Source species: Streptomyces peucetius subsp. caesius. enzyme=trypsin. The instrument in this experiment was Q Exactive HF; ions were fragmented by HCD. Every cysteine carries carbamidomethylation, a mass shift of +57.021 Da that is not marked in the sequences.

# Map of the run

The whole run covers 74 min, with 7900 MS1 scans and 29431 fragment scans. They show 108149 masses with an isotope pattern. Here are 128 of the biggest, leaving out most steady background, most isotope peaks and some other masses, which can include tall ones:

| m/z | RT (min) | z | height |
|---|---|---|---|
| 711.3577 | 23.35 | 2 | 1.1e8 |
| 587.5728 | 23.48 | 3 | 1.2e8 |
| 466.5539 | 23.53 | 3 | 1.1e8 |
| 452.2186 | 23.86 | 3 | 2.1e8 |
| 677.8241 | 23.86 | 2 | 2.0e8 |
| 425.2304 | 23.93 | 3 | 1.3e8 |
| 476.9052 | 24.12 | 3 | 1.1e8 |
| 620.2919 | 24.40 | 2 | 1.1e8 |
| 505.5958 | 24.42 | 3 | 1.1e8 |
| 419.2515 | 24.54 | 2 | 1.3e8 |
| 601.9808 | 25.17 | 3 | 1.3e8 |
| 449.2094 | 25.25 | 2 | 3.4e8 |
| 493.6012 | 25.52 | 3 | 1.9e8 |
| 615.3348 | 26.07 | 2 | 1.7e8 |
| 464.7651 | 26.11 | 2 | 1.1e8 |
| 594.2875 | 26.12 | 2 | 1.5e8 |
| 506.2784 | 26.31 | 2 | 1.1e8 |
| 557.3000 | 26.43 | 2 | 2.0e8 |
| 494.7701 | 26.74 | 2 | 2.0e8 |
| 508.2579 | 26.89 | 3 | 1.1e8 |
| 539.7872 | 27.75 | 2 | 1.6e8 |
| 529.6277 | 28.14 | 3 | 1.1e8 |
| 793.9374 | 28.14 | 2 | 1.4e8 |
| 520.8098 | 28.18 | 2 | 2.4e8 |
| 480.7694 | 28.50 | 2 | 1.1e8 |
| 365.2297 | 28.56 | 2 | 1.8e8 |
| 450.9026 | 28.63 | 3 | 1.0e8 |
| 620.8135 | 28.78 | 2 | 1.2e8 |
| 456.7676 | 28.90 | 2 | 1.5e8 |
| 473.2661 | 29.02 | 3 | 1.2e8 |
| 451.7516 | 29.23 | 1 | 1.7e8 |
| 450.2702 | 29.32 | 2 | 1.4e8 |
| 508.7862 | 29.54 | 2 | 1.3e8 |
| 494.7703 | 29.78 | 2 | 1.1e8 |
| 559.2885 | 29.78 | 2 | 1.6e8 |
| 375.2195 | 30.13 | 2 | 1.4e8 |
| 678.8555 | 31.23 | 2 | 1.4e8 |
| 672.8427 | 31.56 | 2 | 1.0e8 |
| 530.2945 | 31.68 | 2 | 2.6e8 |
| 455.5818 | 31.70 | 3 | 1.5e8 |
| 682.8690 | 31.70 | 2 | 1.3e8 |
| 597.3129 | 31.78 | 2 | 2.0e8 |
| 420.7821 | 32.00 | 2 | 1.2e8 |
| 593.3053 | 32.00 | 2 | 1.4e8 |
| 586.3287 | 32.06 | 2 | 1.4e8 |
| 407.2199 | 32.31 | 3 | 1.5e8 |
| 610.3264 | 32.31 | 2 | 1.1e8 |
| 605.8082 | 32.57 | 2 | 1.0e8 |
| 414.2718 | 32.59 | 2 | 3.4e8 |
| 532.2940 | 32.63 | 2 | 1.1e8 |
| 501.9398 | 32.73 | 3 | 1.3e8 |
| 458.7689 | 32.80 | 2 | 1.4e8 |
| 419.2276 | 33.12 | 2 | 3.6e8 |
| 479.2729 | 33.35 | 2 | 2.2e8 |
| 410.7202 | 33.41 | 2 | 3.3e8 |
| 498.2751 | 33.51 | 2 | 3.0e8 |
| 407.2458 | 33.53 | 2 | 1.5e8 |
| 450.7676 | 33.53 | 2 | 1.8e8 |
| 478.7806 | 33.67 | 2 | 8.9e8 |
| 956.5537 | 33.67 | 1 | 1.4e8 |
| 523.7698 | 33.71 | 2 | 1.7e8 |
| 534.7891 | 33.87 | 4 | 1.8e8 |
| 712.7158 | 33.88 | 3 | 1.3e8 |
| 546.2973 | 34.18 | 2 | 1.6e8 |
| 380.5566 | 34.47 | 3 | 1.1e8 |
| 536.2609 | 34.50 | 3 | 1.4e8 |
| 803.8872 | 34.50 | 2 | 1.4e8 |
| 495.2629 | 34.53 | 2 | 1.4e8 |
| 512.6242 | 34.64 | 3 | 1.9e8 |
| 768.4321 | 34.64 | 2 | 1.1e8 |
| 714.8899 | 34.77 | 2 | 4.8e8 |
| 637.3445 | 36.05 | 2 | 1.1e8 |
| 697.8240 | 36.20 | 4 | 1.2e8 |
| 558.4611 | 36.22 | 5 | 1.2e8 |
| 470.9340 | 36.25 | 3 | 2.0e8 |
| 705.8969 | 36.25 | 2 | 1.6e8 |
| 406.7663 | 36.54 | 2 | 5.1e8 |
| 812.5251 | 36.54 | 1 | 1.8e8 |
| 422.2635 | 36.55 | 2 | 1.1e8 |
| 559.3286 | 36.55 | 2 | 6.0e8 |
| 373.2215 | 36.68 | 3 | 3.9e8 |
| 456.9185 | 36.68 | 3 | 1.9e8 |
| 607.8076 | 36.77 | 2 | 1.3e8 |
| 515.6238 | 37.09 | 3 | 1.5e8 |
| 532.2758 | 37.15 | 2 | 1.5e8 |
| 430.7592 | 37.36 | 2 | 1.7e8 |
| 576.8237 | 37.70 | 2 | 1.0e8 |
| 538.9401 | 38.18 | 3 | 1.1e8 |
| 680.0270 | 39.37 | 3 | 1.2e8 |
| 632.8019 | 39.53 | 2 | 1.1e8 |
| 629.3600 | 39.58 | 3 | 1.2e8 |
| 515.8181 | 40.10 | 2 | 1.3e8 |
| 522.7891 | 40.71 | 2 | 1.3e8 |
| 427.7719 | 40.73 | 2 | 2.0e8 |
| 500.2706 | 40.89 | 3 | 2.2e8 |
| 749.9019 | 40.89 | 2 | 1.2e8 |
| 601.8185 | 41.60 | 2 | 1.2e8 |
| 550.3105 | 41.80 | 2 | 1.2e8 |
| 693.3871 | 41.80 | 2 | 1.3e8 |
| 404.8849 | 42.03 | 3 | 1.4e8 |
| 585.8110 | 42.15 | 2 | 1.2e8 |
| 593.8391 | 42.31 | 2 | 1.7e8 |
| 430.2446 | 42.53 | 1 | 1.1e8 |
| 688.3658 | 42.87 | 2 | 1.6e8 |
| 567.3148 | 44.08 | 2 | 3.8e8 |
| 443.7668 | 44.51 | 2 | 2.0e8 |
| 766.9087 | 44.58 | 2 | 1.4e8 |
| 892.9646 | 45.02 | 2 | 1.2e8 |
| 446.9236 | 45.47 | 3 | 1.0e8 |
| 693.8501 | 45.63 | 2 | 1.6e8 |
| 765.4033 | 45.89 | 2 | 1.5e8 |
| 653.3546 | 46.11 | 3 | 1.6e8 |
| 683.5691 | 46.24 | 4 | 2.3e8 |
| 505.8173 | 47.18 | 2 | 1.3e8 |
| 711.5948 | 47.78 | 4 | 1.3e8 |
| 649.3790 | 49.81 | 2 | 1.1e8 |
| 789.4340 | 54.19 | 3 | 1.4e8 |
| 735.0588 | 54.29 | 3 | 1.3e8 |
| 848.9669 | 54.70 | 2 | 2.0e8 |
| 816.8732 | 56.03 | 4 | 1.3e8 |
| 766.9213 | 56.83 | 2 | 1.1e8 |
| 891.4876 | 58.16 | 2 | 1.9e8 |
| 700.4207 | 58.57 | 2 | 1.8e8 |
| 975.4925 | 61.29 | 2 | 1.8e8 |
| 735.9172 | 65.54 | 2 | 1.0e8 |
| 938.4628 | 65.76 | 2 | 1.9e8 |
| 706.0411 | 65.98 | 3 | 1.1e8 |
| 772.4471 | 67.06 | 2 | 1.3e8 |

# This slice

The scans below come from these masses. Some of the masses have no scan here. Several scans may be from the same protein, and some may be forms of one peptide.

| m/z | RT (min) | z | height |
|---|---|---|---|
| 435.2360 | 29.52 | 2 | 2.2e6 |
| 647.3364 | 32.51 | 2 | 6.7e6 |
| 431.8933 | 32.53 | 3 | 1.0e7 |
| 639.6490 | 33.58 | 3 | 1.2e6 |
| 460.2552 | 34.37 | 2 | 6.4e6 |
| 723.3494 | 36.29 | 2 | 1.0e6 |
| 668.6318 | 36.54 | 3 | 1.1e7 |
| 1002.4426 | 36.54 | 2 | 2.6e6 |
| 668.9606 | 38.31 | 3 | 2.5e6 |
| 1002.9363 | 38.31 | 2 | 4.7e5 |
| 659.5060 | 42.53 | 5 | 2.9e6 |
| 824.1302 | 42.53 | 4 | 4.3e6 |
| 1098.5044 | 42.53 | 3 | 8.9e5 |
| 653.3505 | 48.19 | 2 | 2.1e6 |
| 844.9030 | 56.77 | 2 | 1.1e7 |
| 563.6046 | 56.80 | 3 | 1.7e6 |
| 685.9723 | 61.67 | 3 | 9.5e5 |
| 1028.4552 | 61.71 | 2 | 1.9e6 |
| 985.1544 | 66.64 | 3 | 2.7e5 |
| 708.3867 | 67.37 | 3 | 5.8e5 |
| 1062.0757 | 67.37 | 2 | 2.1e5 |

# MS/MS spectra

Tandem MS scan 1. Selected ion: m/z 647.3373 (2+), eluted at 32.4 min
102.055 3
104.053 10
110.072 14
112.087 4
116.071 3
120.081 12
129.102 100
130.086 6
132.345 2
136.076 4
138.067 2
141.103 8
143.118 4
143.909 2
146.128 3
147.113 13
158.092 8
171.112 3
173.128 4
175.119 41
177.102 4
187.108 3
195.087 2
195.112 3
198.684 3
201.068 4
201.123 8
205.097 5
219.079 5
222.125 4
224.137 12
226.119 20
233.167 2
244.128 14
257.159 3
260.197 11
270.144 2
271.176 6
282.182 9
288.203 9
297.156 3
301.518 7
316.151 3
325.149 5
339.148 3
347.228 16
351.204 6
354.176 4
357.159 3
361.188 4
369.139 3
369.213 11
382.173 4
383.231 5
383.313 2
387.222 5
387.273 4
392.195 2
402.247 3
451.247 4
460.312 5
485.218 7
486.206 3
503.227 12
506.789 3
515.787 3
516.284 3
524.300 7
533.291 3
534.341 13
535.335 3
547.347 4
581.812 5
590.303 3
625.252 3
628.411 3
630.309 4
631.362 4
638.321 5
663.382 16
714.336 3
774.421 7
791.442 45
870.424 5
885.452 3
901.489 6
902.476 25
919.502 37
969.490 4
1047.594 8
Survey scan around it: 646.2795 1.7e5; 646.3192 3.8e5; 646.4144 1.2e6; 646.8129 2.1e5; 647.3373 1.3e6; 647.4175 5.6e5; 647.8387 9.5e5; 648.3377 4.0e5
Ranking:
1. MDKQQEFVLR [0.99]
Source protein: Glutamine synthetase family protein (OGH68_09860, A0ABY6I7N5)
Assigned peaks: 175.119 y_1; 288.203 y_2; 387.273 y_3; 534.341 y_4; 663.382 y_5; 791.442 y_6; 919.502 y_7; 1047.594 y_8; 524.300 y_8++; 581.812 y_9++; 503.227 b_4; 316.151 b_5++; 158.092 y_1-NH3; 271.176 y_2-NH3; 774.421 y_6-NH3; 387.222 y_6-H2O++; 901.489 y_7-H2O; 902.476 y_7-NH3; 451.247 y_7-H2O++; 515.787 y_8-NH3++; 357.159 b_3-H2O; 485.218 b_4-H2O; 486.206 b_4-NH3; 219.079 a_2; 244.128 DK internal; 257.159 KQ internal; 102.055 immonium E; 104.053 immonium M; 112.087 immonium R-NH3; 120.081 immonium F; 516.284 y_8-NH3++ isotope

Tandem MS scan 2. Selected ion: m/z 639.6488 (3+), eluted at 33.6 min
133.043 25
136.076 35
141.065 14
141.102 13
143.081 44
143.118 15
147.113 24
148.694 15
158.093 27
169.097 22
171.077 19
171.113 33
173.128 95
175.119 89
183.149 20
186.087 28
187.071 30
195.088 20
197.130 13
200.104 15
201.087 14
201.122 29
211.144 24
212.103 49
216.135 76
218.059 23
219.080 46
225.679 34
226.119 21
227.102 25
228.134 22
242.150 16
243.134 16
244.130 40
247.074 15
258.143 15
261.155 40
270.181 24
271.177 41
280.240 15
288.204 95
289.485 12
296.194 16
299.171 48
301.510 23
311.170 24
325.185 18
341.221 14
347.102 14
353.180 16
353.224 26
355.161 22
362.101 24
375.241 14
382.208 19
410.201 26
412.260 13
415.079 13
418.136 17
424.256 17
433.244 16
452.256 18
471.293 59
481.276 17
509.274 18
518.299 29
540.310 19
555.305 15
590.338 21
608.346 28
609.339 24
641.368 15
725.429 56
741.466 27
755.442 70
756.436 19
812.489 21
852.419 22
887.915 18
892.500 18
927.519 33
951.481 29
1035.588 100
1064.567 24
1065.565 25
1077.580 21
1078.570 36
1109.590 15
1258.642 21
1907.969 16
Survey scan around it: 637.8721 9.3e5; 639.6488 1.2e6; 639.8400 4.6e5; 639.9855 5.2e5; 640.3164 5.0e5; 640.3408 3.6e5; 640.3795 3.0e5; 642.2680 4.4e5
Ranking:
1. AAGCEAVGHLVEDHPLNK [0.90]
Source protein: Indole-3-glycerol phosphate synthase (OGH68_29360, A0ABY6IDS0)
Assigned peaks: 147.113 y_1; 261.155 y_2; 471.293 y_4; 608.346 y_5; 852.419 y_7; 951.481 y_8; 1064.567 y_9; 1258.642 y_11; 887.915 y_16++; 143.081 b_2; 200.104 b_3; 244.130 y_2-NH3; 133.043 immonium C(cam); 1065.565 y_9 isotope

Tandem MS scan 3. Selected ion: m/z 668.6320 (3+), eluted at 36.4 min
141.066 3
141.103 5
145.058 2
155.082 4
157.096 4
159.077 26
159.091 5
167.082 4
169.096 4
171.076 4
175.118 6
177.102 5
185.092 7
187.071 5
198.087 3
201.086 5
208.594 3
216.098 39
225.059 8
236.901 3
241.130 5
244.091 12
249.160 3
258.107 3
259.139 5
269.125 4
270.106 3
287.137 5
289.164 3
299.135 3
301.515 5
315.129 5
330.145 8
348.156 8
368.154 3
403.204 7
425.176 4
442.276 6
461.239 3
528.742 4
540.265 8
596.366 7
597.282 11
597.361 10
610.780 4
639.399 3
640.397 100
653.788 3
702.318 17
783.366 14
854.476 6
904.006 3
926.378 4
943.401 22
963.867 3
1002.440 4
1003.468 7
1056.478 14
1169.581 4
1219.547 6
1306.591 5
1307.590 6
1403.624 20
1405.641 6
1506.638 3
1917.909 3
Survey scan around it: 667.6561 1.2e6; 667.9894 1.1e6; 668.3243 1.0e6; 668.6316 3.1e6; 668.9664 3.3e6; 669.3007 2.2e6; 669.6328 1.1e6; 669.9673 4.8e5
Ranking:
1. SAGAGGEAPSYICWGHNNR [0.99]
Source protein: Glutamine synthetase family protein (OGH68_09860, A0ABY6I7N5)
Assigned peaks: 175.118 y_1; 289.164 y_2; 403.204 y_3; 540.265 y_4; 597.282 y_5; 783.366 y_6; 943.401 y_7; 1056.478 y_8; 528.742 y_8++; 1219.547 y_9; 1306.591 y_10; 653.788 y_10++; 1403.624 y_11; 702.318 y_11++; 159.077 b_2; 216.098 b_3; 287.137 b_4; 926.378 y_7-NH3; 141.066 b_2-H2O; 198.087 b_3-H2O; 269.125 b_4-H2O; 259.139 a_4; 1002.440 p++; 141.103 AP-CO internal; 157.096 PS-CO internal; 167.082 PS-H2O internal; 169.096 AP internal; 185.092 PS internal; 187.071 GE internal; 201.086 EA internal; 244.091 GGE internal; 258.107 GEA internal; 315.129 AGGE internal; 330.145 PSY-H2O internal; 348.156 PSY internal; 461.239 PSYI internal; 159.091 immonium W; 1307.590 y_10 isotope

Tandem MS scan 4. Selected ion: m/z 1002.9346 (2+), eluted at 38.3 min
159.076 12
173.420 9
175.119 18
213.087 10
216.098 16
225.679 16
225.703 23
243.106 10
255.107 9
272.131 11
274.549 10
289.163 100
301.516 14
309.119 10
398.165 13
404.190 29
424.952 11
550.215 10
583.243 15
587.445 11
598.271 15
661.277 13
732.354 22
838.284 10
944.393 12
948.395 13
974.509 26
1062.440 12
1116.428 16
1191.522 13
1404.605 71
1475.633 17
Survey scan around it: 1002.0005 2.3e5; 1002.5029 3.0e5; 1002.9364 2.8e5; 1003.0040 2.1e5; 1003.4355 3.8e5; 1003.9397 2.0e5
Against scan 3, this peptide measures about 0.98 Da heavier. Recurring here: that scan's b_2, b_3, y_1 and y_2. Shifted by that mass: that scan's y_3 to 404.190, y_5 to 598.271, y_7 to 944.393, y_11 to 1404.605.
Ranking:
1. SAGAGGEAPSYICWGHN[Deamidated]NR [0.95]
Source protein: Glutamine synthetase family protein (OGH68_09860, A0ABY6I7N5)
Assigned peaks: 175.119 y_1; 289.163 y_2; 404.190 y_3; 598.271 y_5; 944.393 y_7; 1404.605 y_11; 1475.633 y_12; 159.076 b_2; 216.098 b_3; 948.395 b_11; 272.131 y_2-NH3; 583.243 b_8-H2O

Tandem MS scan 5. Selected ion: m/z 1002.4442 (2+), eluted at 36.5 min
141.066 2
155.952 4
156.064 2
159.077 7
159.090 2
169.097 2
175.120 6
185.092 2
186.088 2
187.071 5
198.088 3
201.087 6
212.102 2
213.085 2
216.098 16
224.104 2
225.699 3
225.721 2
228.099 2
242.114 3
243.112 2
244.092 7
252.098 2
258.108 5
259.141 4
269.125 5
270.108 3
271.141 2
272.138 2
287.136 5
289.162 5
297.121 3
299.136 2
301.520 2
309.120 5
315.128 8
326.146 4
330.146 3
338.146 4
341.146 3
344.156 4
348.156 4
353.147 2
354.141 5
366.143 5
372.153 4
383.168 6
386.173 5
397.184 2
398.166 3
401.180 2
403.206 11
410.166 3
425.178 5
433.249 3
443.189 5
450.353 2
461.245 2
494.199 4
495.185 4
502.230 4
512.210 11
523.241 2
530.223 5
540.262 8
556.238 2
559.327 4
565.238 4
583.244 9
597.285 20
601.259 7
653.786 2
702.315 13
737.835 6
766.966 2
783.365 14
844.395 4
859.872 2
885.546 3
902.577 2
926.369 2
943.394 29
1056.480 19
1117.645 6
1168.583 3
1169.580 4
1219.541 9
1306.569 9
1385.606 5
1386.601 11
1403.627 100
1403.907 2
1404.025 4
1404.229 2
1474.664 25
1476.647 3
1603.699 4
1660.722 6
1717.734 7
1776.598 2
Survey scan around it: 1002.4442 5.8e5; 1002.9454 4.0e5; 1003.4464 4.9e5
Same neutral mass as scan 3, in a different charge state and at about the same time. The peaks in common include that scan's y_6, y_7, y_8, y_9, y_10, y_10++, y_11 and y_11++.
Ranking:
1. SAGAGGEAPSYICWGHNNR [0.99]
Source protein: Glutamine synthetase family protein (OGH68_09860, A0ABY6I7N5)
Assigned peaks: 175.120 y_1; 289.162 y_2; 403.206 y_3; 540.262 y_4; 597.285 y_5; 783.365 y_6; 943.394 y_7; 1056.480 y_8; 1219.541 y_9; 1306.569 y_10; 653.786 y_10++; 1403.627 y_11; 702.315 y_11++; 1474.664 y_12; 737.835 y_12++; 1603.699 y_13; 1660.722 y_14; 1717.734 y_15; 159.077 b_2; 216.098 b_3; 287.136 b_4; 344.156 b_5; 401.180 b_6; 530.223 b_7; 601.259 b_8; 272.138 y_2-NH3; 386.173 y_3-NH3; 523.241 y_4-NH3; 926.369 y_7-NH3; 1385.606 y_11-H2O; 1386.601 y_11-NH3; 141.066 b_2-H2O; 198.088 b_3-H2O; 269.125 b_4-H2O; 326.146 b_5-H2O; 383.168 b_6-H2O; 512.210 b_7-H2O; 583.244 b_8-H2O; 259.141 a_4; 169.097 AP internal; 185.092 PS internal; 186.088 GAG internal; 187.071 GE internal; 201.087 EA internal; 244.092 GGE internal; 258.108 GEA internal; 315.128 AGGE internal; 330.146 PSY-H2O internal; 348.156 PSY internal; 159.090 immonium W

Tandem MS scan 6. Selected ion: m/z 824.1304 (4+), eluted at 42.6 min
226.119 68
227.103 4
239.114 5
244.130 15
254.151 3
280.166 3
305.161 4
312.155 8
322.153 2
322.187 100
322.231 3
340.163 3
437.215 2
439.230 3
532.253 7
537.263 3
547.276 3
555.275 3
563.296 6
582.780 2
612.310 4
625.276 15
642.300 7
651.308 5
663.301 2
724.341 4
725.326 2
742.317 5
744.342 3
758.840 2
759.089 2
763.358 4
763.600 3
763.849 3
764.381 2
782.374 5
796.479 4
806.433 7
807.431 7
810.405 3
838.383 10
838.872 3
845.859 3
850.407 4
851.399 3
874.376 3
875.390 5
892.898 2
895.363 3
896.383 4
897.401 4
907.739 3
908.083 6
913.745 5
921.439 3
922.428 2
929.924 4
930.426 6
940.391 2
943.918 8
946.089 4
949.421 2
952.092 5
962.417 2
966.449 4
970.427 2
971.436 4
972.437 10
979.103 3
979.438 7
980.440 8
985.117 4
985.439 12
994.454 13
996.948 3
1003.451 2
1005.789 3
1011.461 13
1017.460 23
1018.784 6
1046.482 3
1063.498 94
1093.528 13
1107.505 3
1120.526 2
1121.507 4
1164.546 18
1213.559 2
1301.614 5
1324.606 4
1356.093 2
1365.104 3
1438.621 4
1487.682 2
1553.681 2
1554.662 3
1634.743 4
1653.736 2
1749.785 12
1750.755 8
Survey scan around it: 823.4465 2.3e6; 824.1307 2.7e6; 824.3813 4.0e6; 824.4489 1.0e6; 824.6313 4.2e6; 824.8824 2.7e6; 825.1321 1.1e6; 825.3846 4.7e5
Ranking:
1. DKPVDGSRPTPADSSGYFDHTPQNVGMDFR [0.99]
Source protein: Glutamine synthetase family protein (OGH68_09860, A0ABY6I7N5)
Assigned peaks: 322.187 y_2; 437.215 y_3; 625.276 y_5; 724.341 y_6; 838.383 y_7; 966.449 y_8; 1063.498 y_9; 532.253 y_9++; 1164.546 y_10; 582.780 y_10++; 1301.614 y_11; 651.308 y_11++; 979.438 y_17++; 913.745 y_25+++; 952.092 y_26+++; 985.117 y_27+++; 1017.460 y_28+++; 244.130 b_2; 555.275 b_5; 612.310 b_6; 996.948 b_19++; 744.342 b_21+++; 305.161 y_2-NH3; 949.421 y_8-NH3; 1046.482 y_9-NH3; 642.300 y_11-H2O++; 970.427 y_17-H2O++; 226.119 b_2-H2O; 227.103 b_2-NH3; 537.263 b_5-H2O; 930.426 b_18-H2O++; 1107.505 b_21-NH3++; 239.114 HT internal; 312.155 PVD internal; 340.163 PQN internal; 439.230 PQNV internal

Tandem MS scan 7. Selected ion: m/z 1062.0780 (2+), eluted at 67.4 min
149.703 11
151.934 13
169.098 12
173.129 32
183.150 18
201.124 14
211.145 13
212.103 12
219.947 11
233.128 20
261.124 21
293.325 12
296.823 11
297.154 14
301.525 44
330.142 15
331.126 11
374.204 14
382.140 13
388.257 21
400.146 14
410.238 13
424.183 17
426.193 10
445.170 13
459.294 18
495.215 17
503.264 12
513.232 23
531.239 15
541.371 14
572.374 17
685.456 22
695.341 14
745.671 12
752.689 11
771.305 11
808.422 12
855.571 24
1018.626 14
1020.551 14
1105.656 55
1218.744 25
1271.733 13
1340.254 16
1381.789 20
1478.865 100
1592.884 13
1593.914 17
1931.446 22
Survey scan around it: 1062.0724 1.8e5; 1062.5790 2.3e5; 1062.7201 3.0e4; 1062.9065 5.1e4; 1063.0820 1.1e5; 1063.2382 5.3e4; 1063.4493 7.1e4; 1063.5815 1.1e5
Ranking:
1. SLDSGANPYLSYAVLLAAGLK [0.99]
Source protein: Glutamine synthetase family protein (OGH68_09860, A0ABY6I7N5)
Assigned peaks: 388.257 y_4; 459.294 y_5; 572.374 y_6; 685.456 y_7; 855.571 y_9; 1018.626 y_10; 1105.656 y_11; 1218.744 y_12; 1381.789 y_13; 1478.865 y_14; 1592.884 y_15; 201.124 b_2; 531.239 b_6; 513.232 b_6-H2O; 173.129 a_2; 212.103 NP internal; 233.128 PY-CO internal; 261.124 PY internal; 330.142 SGAN internal; 331.126 DSGA internal; 374.204 PYL internal; 695.341 PYLSYA internal

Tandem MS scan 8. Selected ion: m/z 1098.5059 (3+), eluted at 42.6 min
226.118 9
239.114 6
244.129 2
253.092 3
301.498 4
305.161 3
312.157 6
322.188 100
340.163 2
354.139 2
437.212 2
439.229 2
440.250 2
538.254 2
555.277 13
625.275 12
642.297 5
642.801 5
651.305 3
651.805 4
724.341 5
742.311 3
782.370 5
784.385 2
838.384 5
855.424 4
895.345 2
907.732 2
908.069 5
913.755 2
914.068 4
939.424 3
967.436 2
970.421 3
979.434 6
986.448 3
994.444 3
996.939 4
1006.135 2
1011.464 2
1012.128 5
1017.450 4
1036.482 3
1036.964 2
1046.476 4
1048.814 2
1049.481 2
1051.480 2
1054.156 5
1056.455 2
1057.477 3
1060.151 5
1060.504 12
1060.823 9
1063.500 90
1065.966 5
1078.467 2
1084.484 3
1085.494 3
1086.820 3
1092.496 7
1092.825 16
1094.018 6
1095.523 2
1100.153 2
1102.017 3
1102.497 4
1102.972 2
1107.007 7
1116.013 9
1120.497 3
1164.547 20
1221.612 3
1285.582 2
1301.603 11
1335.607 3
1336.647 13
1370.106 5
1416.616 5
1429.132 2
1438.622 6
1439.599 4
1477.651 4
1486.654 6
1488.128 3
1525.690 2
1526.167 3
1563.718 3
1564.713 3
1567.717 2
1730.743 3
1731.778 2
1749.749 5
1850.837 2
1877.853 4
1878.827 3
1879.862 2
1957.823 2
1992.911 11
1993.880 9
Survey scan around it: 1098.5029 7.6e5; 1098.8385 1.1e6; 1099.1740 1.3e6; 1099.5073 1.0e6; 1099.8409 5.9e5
The same neutral mass as scan 6, at another charge and at about the same time. Recurring here: that scan's y_5, y_6, y_7, y_9, y_10, y_11, y_11++ and y_17++.
Ranking:
1. DKPVDGSRPTPADSSGYFDHTPQNVGMDFR [0.99]
Source protein: Glutamine synthetase family protein (OGH68_09860, A0ABY6I7N5)
Assigned peaks: 322.188 y_2; 437.212 y_3; 625.275 y_5; 724.341 y_6; 838.384 y_7; 1063.500 y_9; 1164.547 y_10; 1301.603 y_11; 651.305 y_11++; 1416.616 y_12; 1563.718 y_13; 1957.823 y_17; 979.434 y_17++; 1370.106 y_25++; 1525.690 y_28++; 1060.151 y_29+++; 244.129 b_2; 440.250 b_4; 555.277 b_5; 855.424 b_8; 1221.612 b_12; 1336.647 b_13; 1567.717 b_16; 784.385 b_16++; 1877.853 b_18; 939.424 b_18++; 1992.911 b_19; 996.939 b_19++; 1116.013 b_21++; 1285.582 b_24++; 1429.132 b_27++; 1486.654 b_28++; 305.161 y_2-NH3; 1046.476 y_9-NH3; 642.297 y_11-H2O++; 642.801 y_11-NH3++; 970.421 y_17-H2O++; 226.118 b_2-H2O; 538.254 b_5-NH3; 1056.455 b_20-H2O++; 1107.007 b_21-H2O++; 1477.651 b_28-H2O++; 1092.496 p-H2O+++; 1092.825 p-NH3+++; 239.114 HT internal; 253.092 DH internal; 312.157 PVD internal; 340.163 PQN internal; 354.139 DHT internal; 439.229 PQNV internal; 651.805 y_11++ isotope; 1564.713 y_13 isotope

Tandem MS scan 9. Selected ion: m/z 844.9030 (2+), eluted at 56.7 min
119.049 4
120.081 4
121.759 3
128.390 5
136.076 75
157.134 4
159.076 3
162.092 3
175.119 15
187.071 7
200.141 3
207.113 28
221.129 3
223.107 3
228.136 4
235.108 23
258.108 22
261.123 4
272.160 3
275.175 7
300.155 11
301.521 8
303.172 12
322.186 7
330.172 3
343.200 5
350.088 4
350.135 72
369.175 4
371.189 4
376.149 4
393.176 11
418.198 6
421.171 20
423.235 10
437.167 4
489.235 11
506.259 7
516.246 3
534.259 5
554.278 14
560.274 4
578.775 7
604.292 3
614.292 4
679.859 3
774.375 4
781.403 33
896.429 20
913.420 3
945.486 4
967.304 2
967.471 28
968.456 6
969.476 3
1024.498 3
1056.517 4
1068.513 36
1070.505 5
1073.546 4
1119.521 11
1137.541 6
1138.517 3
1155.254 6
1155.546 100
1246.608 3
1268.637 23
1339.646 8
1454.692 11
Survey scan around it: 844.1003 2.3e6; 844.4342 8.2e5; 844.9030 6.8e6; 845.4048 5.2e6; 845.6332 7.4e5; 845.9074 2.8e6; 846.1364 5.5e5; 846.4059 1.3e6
Ranking:
1. YADALSTADNIMTFR [0.99]
Source protein: Glutamine synthetase family protein (OGH68_09860, A0ABY6I7N5)
Assigned peaks: 175.119 y_1; 322.186 y_2; 423.235 y_3; 554.278 y_4; 781.403 y_6; 896.429 y_7; 967.471 y_8; 1068.513 y_9; 1155.546 y_10; 1268.637 y_11; 1454.692 y_13; 235.108 b_2; 350.135 b_3; 421.171 b_4; 534.259 b_5; 1137.541 y_10-H2O; 1138.517 y_10-NH3; 516.246 b_5-H2O; 207.113 a_2; 393.176 a_4; 506.259 a_5; 159.076 AD-CO internal; 187.071 AD internal; 200.141 NI-CO internal; 228.136 NI internal; 258.108 ADA internal; 272.160 ALS internal; 300.155 DAL internal; 120.081 immonium F; 136.076 immonium Y

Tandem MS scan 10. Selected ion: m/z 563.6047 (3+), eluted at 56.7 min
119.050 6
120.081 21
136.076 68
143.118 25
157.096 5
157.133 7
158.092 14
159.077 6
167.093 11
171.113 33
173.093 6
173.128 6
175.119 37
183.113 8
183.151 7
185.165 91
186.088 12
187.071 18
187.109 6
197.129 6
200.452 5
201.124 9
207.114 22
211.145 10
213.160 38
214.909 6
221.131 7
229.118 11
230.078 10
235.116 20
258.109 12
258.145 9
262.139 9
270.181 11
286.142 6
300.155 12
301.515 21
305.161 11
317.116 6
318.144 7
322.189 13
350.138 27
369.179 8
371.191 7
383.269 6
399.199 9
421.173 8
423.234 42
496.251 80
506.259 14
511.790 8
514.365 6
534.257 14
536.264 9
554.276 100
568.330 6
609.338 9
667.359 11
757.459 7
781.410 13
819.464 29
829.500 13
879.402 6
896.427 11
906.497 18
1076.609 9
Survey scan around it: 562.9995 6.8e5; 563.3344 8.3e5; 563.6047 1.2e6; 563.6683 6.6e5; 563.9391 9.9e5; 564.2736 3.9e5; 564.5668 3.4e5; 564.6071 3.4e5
Same neutral mass as scan 9, in a different charge state and at about the same time. The peaks in common include scan 9's b_4, b_5, y_1, y_2, y_3, y_4, y_6 and y_7.
Ranking:
1. YADALSTADNIMTFR [0.99]
Source protein: Glutamine synthetase family protein (OGH68_09860, A0ABY6I7N5)
Assigned peaks: 175.119 y_1; 322.189 y_2; 423.234 y_3; 554.276 y_4; 667.359 y_5; 781.410 y_6; 896.427 y_7; 350.138 b_3; 421.173 b_4; 534.257 b_5; 158.092 y_1-NH3; 305.161 y_2-NH3; 536.264 y_4-H2O; 879.402 y_7-NH3; 207.114 a_2; 506.259 a_5; 258.109 ADA internal; 300.155 DAL internal; 371.191 ADAL internal; 120.081 immonium F; 136.076 immonium Y

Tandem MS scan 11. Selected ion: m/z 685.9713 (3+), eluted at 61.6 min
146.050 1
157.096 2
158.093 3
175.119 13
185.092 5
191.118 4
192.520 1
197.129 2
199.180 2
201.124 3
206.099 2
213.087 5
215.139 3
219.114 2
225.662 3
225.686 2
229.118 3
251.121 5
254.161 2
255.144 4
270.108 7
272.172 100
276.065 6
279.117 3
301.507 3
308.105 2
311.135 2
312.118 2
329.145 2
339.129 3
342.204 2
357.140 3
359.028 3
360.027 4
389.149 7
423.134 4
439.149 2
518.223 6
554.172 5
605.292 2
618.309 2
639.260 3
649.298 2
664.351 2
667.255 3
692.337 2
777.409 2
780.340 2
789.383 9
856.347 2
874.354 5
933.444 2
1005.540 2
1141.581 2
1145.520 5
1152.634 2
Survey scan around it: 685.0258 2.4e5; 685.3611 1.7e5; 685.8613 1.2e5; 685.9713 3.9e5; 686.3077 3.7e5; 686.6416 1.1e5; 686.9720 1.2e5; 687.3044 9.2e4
Ranking:
1. MFCDILMPDGSPSFADPR [0.99]
Source protein: Glutamine synthetase family protein (OGH68_09860, A0ABY6I7N5)
Assigned peaks: 175.119 y_1; 272.172 y_2; 692.337 y_6; 789.383 y_7; 933.444 y_9; 1145.520 y_11; 279.117 b_2; 439.149 b_3; 554.172 b_4; 667.255 b_5; 780.340 b_6; 158.093 y_1-NH3; 254.161 y_2-H2O; 255.144 y_2-NH3; 251.121 a_2; 639.260 a_5; 157.096 SP-CO internal; 185.092 SP internal; 191.118 FA-CO internal; 201.124 DI-CO internal; 213.087 PD internal; 219.114 FA internal; 229.118 DI internal; 270.108 PDG internal; 276.065 CD internal; 308.105 FC internal; 329.145 GSPS internal; 342.204 DIL internal; 357.140 PDGS internal; 389.149 CDI internal; 423.134 FCD internal; 518.223 PSFAD internal

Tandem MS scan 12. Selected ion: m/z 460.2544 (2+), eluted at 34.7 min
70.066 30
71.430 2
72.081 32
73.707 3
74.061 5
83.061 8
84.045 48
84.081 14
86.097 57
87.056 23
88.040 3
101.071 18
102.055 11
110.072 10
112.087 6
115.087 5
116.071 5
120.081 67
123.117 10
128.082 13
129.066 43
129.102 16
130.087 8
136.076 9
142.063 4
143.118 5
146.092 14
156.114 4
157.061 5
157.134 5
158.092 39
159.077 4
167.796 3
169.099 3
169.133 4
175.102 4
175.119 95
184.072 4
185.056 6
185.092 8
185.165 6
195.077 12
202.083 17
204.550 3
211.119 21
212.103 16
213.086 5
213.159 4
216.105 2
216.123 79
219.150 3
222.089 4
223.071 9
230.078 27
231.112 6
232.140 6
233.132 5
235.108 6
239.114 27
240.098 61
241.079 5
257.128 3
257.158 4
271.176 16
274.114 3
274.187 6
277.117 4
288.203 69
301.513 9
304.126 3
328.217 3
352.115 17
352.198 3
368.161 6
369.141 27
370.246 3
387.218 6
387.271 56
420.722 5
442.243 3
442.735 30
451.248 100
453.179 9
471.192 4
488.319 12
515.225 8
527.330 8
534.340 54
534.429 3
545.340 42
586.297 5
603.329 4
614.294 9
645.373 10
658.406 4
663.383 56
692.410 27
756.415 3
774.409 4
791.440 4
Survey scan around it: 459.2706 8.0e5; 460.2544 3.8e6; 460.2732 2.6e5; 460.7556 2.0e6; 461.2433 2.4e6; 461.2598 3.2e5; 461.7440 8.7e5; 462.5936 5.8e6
Against scan 1, this peptide measures about 374.17 Da lighter. The peaks in common include scan 1's y_1, y_2, y_3, y_4, y_5 and y_6.
Ranking:
1. QQEFVLR [0.99]
Source protein: Glutamine synthetase family protein (OGH68_09860, A0ABY6I7N5)
Assigned peaks: 175.119 y_1; 288.203 y_2; 387.271 y_3; 534.340 y_4; 663.383 y_5; 791.440 y_6; 158.092 y_1-NH3; 271.176 y_2-NH3; 370.246 y_3-NH3; 645.373 y_5-H2O; 774.409 y_6-NH3; 387.218 y_6-H2O++; 239.114 b_2-H2O; 240.098 b_2-NH3; 368.161 b_3-H2O; 369.141 b_3-NH3; 515.225 b_4-H2O; 614.294 b_5-H2O; 101.071 a_1; 451.248 p-H2O++; 185.165 VL-CO internal; 213.159 VL internal; 277.117 EF internal; 72.081 immonium V; 84.045 immonium E-H2O; 86.097 immonium L/I; 102.055 immonium E; 112.087 immonium R-NH3; 120.081 immonium F

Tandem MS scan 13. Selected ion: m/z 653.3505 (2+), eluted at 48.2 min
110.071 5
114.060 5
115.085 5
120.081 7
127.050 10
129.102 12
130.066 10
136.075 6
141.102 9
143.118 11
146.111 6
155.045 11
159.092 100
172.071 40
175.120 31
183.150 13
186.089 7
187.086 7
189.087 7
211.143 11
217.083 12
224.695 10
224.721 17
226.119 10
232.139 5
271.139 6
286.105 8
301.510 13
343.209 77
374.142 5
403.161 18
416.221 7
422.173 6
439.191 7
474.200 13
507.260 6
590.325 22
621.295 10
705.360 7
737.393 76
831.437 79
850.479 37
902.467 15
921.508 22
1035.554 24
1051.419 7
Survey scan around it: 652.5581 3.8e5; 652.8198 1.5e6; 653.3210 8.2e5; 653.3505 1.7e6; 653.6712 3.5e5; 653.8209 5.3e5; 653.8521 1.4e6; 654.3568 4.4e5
Ranking:
1. GNVNAIFTNLSR [0.99]
Assigned peaks: 175.120 y_1; 590.325 y_5; 737.393 y_6; 850.479 y_7; 921.508 y_8; 1035.554 y_9; 172.071 b_2; 271.139 b_3; 155.045 b_2-NH3; 439.191 b_5-NH3; 120.081 immonium F
Another precursor seems to contribute: TDWAPLYDPAR (2+), giving 217.083 b_2; 343.209 y_3; 403.161 b_3; 474.200 b_4; 621.295 y_5; 831.437 y_7; 902.467 y_8

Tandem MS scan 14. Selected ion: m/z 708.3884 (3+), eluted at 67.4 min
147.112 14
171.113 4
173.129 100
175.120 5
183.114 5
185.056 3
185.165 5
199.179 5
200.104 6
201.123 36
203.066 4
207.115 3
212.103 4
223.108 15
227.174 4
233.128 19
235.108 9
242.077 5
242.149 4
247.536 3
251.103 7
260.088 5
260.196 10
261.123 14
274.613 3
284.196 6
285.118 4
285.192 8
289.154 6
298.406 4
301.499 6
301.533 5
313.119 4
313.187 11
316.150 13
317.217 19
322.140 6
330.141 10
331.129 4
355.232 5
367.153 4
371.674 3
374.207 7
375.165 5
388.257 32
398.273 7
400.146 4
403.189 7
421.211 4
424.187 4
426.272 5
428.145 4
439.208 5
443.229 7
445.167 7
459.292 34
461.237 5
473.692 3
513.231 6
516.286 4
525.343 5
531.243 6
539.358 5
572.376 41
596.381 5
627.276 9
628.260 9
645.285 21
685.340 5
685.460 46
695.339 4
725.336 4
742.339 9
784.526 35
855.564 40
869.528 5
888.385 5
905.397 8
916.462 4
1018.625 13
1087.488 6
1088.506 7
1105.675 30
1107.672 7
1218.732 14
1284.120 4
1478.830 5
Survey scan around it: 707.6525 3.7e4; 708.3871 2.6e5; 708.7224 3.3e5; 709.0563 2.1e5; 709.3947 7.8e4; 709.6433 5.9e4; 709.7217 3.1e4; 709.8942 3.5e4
The same neutral mass as scan 7, at another charge and at about the same time. Shared peaks include scan 7's y_4, y_5, y_6, y_7, y_9, y_10, y_11 and y_12.
Ranking:
1. SLDSGANPYLSYAVLLAAGLK [0.99]
Source protein: Glutamine synthetase family protein (OGH68_09860, A0ABY6I7N5)
Assigned peaks: 147.112 y_1; 260.196 y_2; 317.217 y_3; 388.257 y_4; 459.292 y_5; 572.376 y_6; 685.460 y_7; 784.526 y_8; 855.564 y_9; 1018.625 y_10; 1105.675 y_11; 1218.732 y_12; 201.123 b_2; 316.150 b_3; 403.189 b_4; 531.243 b_6; 645.285 b_7; 742.339 b_8; 905.397 b_9; 183.114 b_2-H2O; 513.231 b_6-H2O; 627.276 b_7-H2O; 628.260 b_7-NH3; 888.385 b_9-NH3; 1087.488 b_11-H2O; 1088.506 b_11-NH3; 173.129 a_2; 171.113 AV internal; 185.056 DS-H2O internal; 199.179 LL-CO internal; 200.104 AAG internal; 203.066 DS internal; 212.103 NP internal; 223.108 SY-CO internal; 227.174 LL internal; 233.128 PY-CO internal; 235.108 YA internal; 242.077 DSG-H2O internal; 242.149 AGL internal; 251.103 SY internal; 260.088 DSG internal; 261.123 PY internal; 284.196 AVL internal; 313.187 LAAG internal; 322.140 SYA internal; 330.141 SGAN internal; 374.207 PYL internal; 375.165 NPY internal; 421.211 SYAV internal; 461.237 PYLS internal; 695.339 PYLSYA internal

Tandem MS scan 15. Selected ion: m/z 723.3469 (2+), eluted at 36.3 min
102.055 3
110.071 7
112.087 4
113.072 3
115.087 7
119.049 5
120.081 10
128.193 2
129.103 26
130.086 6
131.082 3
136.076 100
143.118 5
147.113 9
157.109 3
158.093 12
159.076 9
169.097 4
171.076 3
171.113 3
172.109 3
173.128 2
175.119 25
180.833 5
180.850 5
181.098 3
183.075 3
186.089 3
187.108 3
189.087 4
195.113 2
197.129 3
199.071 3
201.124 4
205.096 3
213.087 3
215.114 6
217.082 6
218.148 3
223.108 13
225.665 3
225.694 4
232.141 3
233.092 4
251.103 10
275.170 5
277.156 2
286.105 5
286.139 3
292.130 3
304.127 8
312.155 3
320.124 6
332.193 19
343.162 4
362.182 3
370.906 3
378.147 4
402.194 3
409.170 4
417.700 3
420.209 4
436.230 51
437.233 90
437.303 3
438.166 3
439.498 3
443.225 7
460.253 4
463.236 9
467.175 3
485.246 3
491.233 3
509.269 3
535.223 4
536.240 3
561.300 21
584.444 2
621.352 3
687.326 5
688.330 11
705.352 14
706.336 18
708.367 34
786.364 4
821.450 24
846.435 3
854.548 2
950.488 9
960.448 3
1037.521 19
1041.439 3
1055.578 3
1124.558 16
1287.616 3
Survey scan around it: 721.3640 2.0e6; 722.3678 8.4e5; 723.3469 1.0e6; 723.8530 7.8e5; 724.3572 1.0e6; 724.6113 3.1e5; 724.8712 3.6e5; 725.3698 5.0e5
Ranking:
1. ASYSSEIFTQGGAK [0.90]
Assigned peaks: 147.113 y_1; 218.148 y_2; 275.170 y_3; 332.193 y_4; 460.253 y_5; 561.300 y_6; 708.367 y_7; 821.450 y_8; 950.488 y_9; 1037.521 y_10; 1124.558 y_11; 1287.616 y_12; 159.076 b_2; 409.170 b_4; 129.103 y_1-H2O; 130.086 y_1-NH3; 201.124 y_2-NH3; 443.225 y_5-NH3; 304.127 b_3-H2O; 131.082 a_2; 186.089 GGA internal; 467.175 YSSE internal; 102.055 immonium E; 120.081 immonium F; 136.076 immonium Y

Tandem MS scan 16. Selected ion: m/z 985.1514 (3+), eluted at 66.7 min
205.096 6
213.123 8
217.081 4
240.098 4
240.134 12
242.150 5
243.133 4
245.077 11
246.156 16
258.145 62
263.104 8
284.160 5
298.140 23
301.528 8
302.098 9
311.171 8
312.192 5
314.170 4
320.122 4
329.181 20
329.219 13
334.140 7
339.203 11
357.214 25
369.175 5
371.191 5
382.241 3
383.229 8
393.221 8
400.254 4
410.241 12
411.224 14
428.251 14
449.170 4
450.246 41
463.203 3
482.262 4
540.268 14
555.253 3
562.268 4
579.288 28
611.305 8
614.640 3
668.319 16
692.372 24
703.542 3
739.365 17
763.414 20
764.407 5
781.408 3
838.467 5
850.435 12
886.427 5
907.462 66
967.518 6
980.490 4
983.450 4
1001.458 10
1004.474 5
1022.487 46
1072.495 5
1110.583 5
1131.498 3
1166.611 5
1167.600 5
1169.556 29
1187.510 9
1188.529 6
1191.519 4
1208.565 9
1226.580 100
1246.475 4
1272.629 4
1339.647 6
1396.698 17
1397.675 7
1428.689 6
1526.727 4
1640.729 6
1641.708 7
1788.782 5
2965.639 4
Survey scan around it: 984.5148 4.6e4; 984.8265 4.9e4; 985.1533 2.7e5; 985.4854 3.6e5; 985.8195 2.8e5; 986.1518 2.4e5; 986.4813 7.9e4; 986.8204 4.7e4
Ranking:
1. SVAVAPAELEQAFDEGIGFDGSAIEGFAR [0.99]
Source protein: Glutamine synthetase family protein (OGH68_09860, A0ABY6I7N5)
Assigned peaks: 246.156 y_2; 393.221 y_3; 450.246 y_4; 579.288 y_5; 692.372 y_6; 763.414 y_7; 850.435 y_8; 907.462 y_9; 1022.487 y_10; 1169.556 y_11; 1226.580 y_12; 1339.647 y_13; 1396.698 y_14; 1640.729 y_16; 258.145 b_3; 357.214 b_4; 428.251 b_5; 838.467 b_9; 967.518 b_10; 1166.611 b_12; 1428.689 b_14; 562.268 y_5-NH3; 1004.474 y_10-H2O; 1208.565 y_12-H2O; 240.134 b_3-H2O; 339.203 b_4-H2O; 410.241 b_5-H2O; 329.219 a_4; 400.254 a_5; 205.096 GF internal; 217.081 DE-CO internal; 242.150 AVA internal; 243.133 EL internal; 245.077 DE internal; 263.104 FD internal; 298.140 PAE internal; 302.098 DEG internal; 314.170 AEL internal; 320.122 GFD internal; 329.181 GSAI internal; 334.140 AFD internal; 369.175 APAE internal; 371.191 LEQ internal; 411.224 PAEL internal; 449.170 FDEG internal; 540.268 PAELE internal

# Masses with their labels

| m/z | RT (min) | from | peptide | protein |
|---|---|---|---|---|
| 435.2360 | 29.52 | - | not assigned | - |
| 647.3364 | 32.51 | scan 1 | MDKQQEFVLR | Glutamine synthetase family protein (A0ABY6I7N5) |
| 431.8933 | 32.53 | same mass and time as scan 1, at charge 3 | MDKQQEFVLR | Glutamine synthetase family protein (A0ABY6I7N5) |
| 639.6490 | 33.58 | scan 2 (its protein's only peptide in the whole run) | AAGCEAVGHLVEDHPLNK | Indole-3-glycerol phosphate synthase (A0ABY6IDS0) (rests on one peptide) |
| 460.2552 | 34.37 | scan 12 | QQEFVLR | Glutamine synthetase family protein (A0ABY6I7N5) |
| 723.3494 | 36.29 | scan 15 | ASYSSEIFTQGGAK | - |
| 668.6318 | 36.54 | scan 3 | SAGAGGEAPSYICWGHNNR | Glutamine synthetase family protein (A0ABY6I7N5) |
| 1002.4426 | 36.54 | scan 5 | SAGAGGEAPSYICWGHNNR | Glutamine synthetase family protein (A0ABY6I7N5) |
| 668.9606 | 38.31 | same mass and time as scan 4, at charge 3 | SAGAGGEAPSYICWGHN[Deamidated]NR | Glutamine synthetase family protein (A0ABY6I7N5) |
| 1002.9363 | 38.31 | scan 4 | SAGAGGEAPSYICWGHN[Deamidated]NR | Glutamine synthetase family protein (A0ABY6I7N5) |
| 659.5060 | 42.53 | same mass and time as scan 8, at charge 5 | DKPVDGSRPTPADSSGYFDHTPQNVGMDFR | Glutamine synthetase family protein (A0ABY6I7N5) |
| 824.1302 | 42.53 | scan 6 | DKPVDGSRPTPADSSGYFDHTPQNVGMDFR | Glutamine synthetase family protein (A0ABY6I7N5) |
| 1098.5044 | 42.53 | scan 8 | DKPVDGSRPTPADSSGYFDHTPQNVGMDFR | Glutamine synthetase family protein (A0ABY6I7N5) |
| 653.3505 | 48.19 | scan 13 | GNVNAIFTNLSR | - |
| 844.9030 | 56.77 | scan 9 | YADALSTADNIMTFR | Glutamine synthetase family protein (A0ABY6I7N5) |
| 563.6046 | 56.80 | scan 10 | YADALSTADNIMTFR | Glutamine synthetase family protein (A0ABY6I7N5) |
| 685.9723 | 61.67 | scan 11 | MFCDILMPDGSPSFADPR | Glutamine synthetase family protein (A0ABY6I7N5) |
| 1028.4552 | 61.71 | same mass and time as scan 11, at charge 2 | MFCDILMPDGSPSFADPR | Glutamine synthetase family protein (A0ABY6I7N5) |
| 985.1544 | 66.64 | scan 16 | SVAVAPAELEQAFDEGIGFDGSAIEGFAR | Glutamine synthetase family protein (A0ABY6I7N5) |
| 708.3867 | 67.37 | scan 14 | SLDSGANPYLSYAVLLAAGLK | Glutamine synthetase family protein (A0ABY6I7N5) |
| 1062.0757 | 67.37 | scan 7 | SLDSGANPYLSYAVLLAAGLK | Glutamine synthetase family protein (A0ABY6I7N5) |

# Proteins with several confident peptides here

- Scans 1, 3, 4, 5, 6, 7, 8, 9, 10, 11, 12, 14 and 16: 8 peptides of Glutamine synthetase family protein (OGH68_09860, A0ABY6I7N5). These scans cover residues 1-10, 33-61, 91-108, 138-167, 199-213, 304-322 and 345-365 of its 453 residues.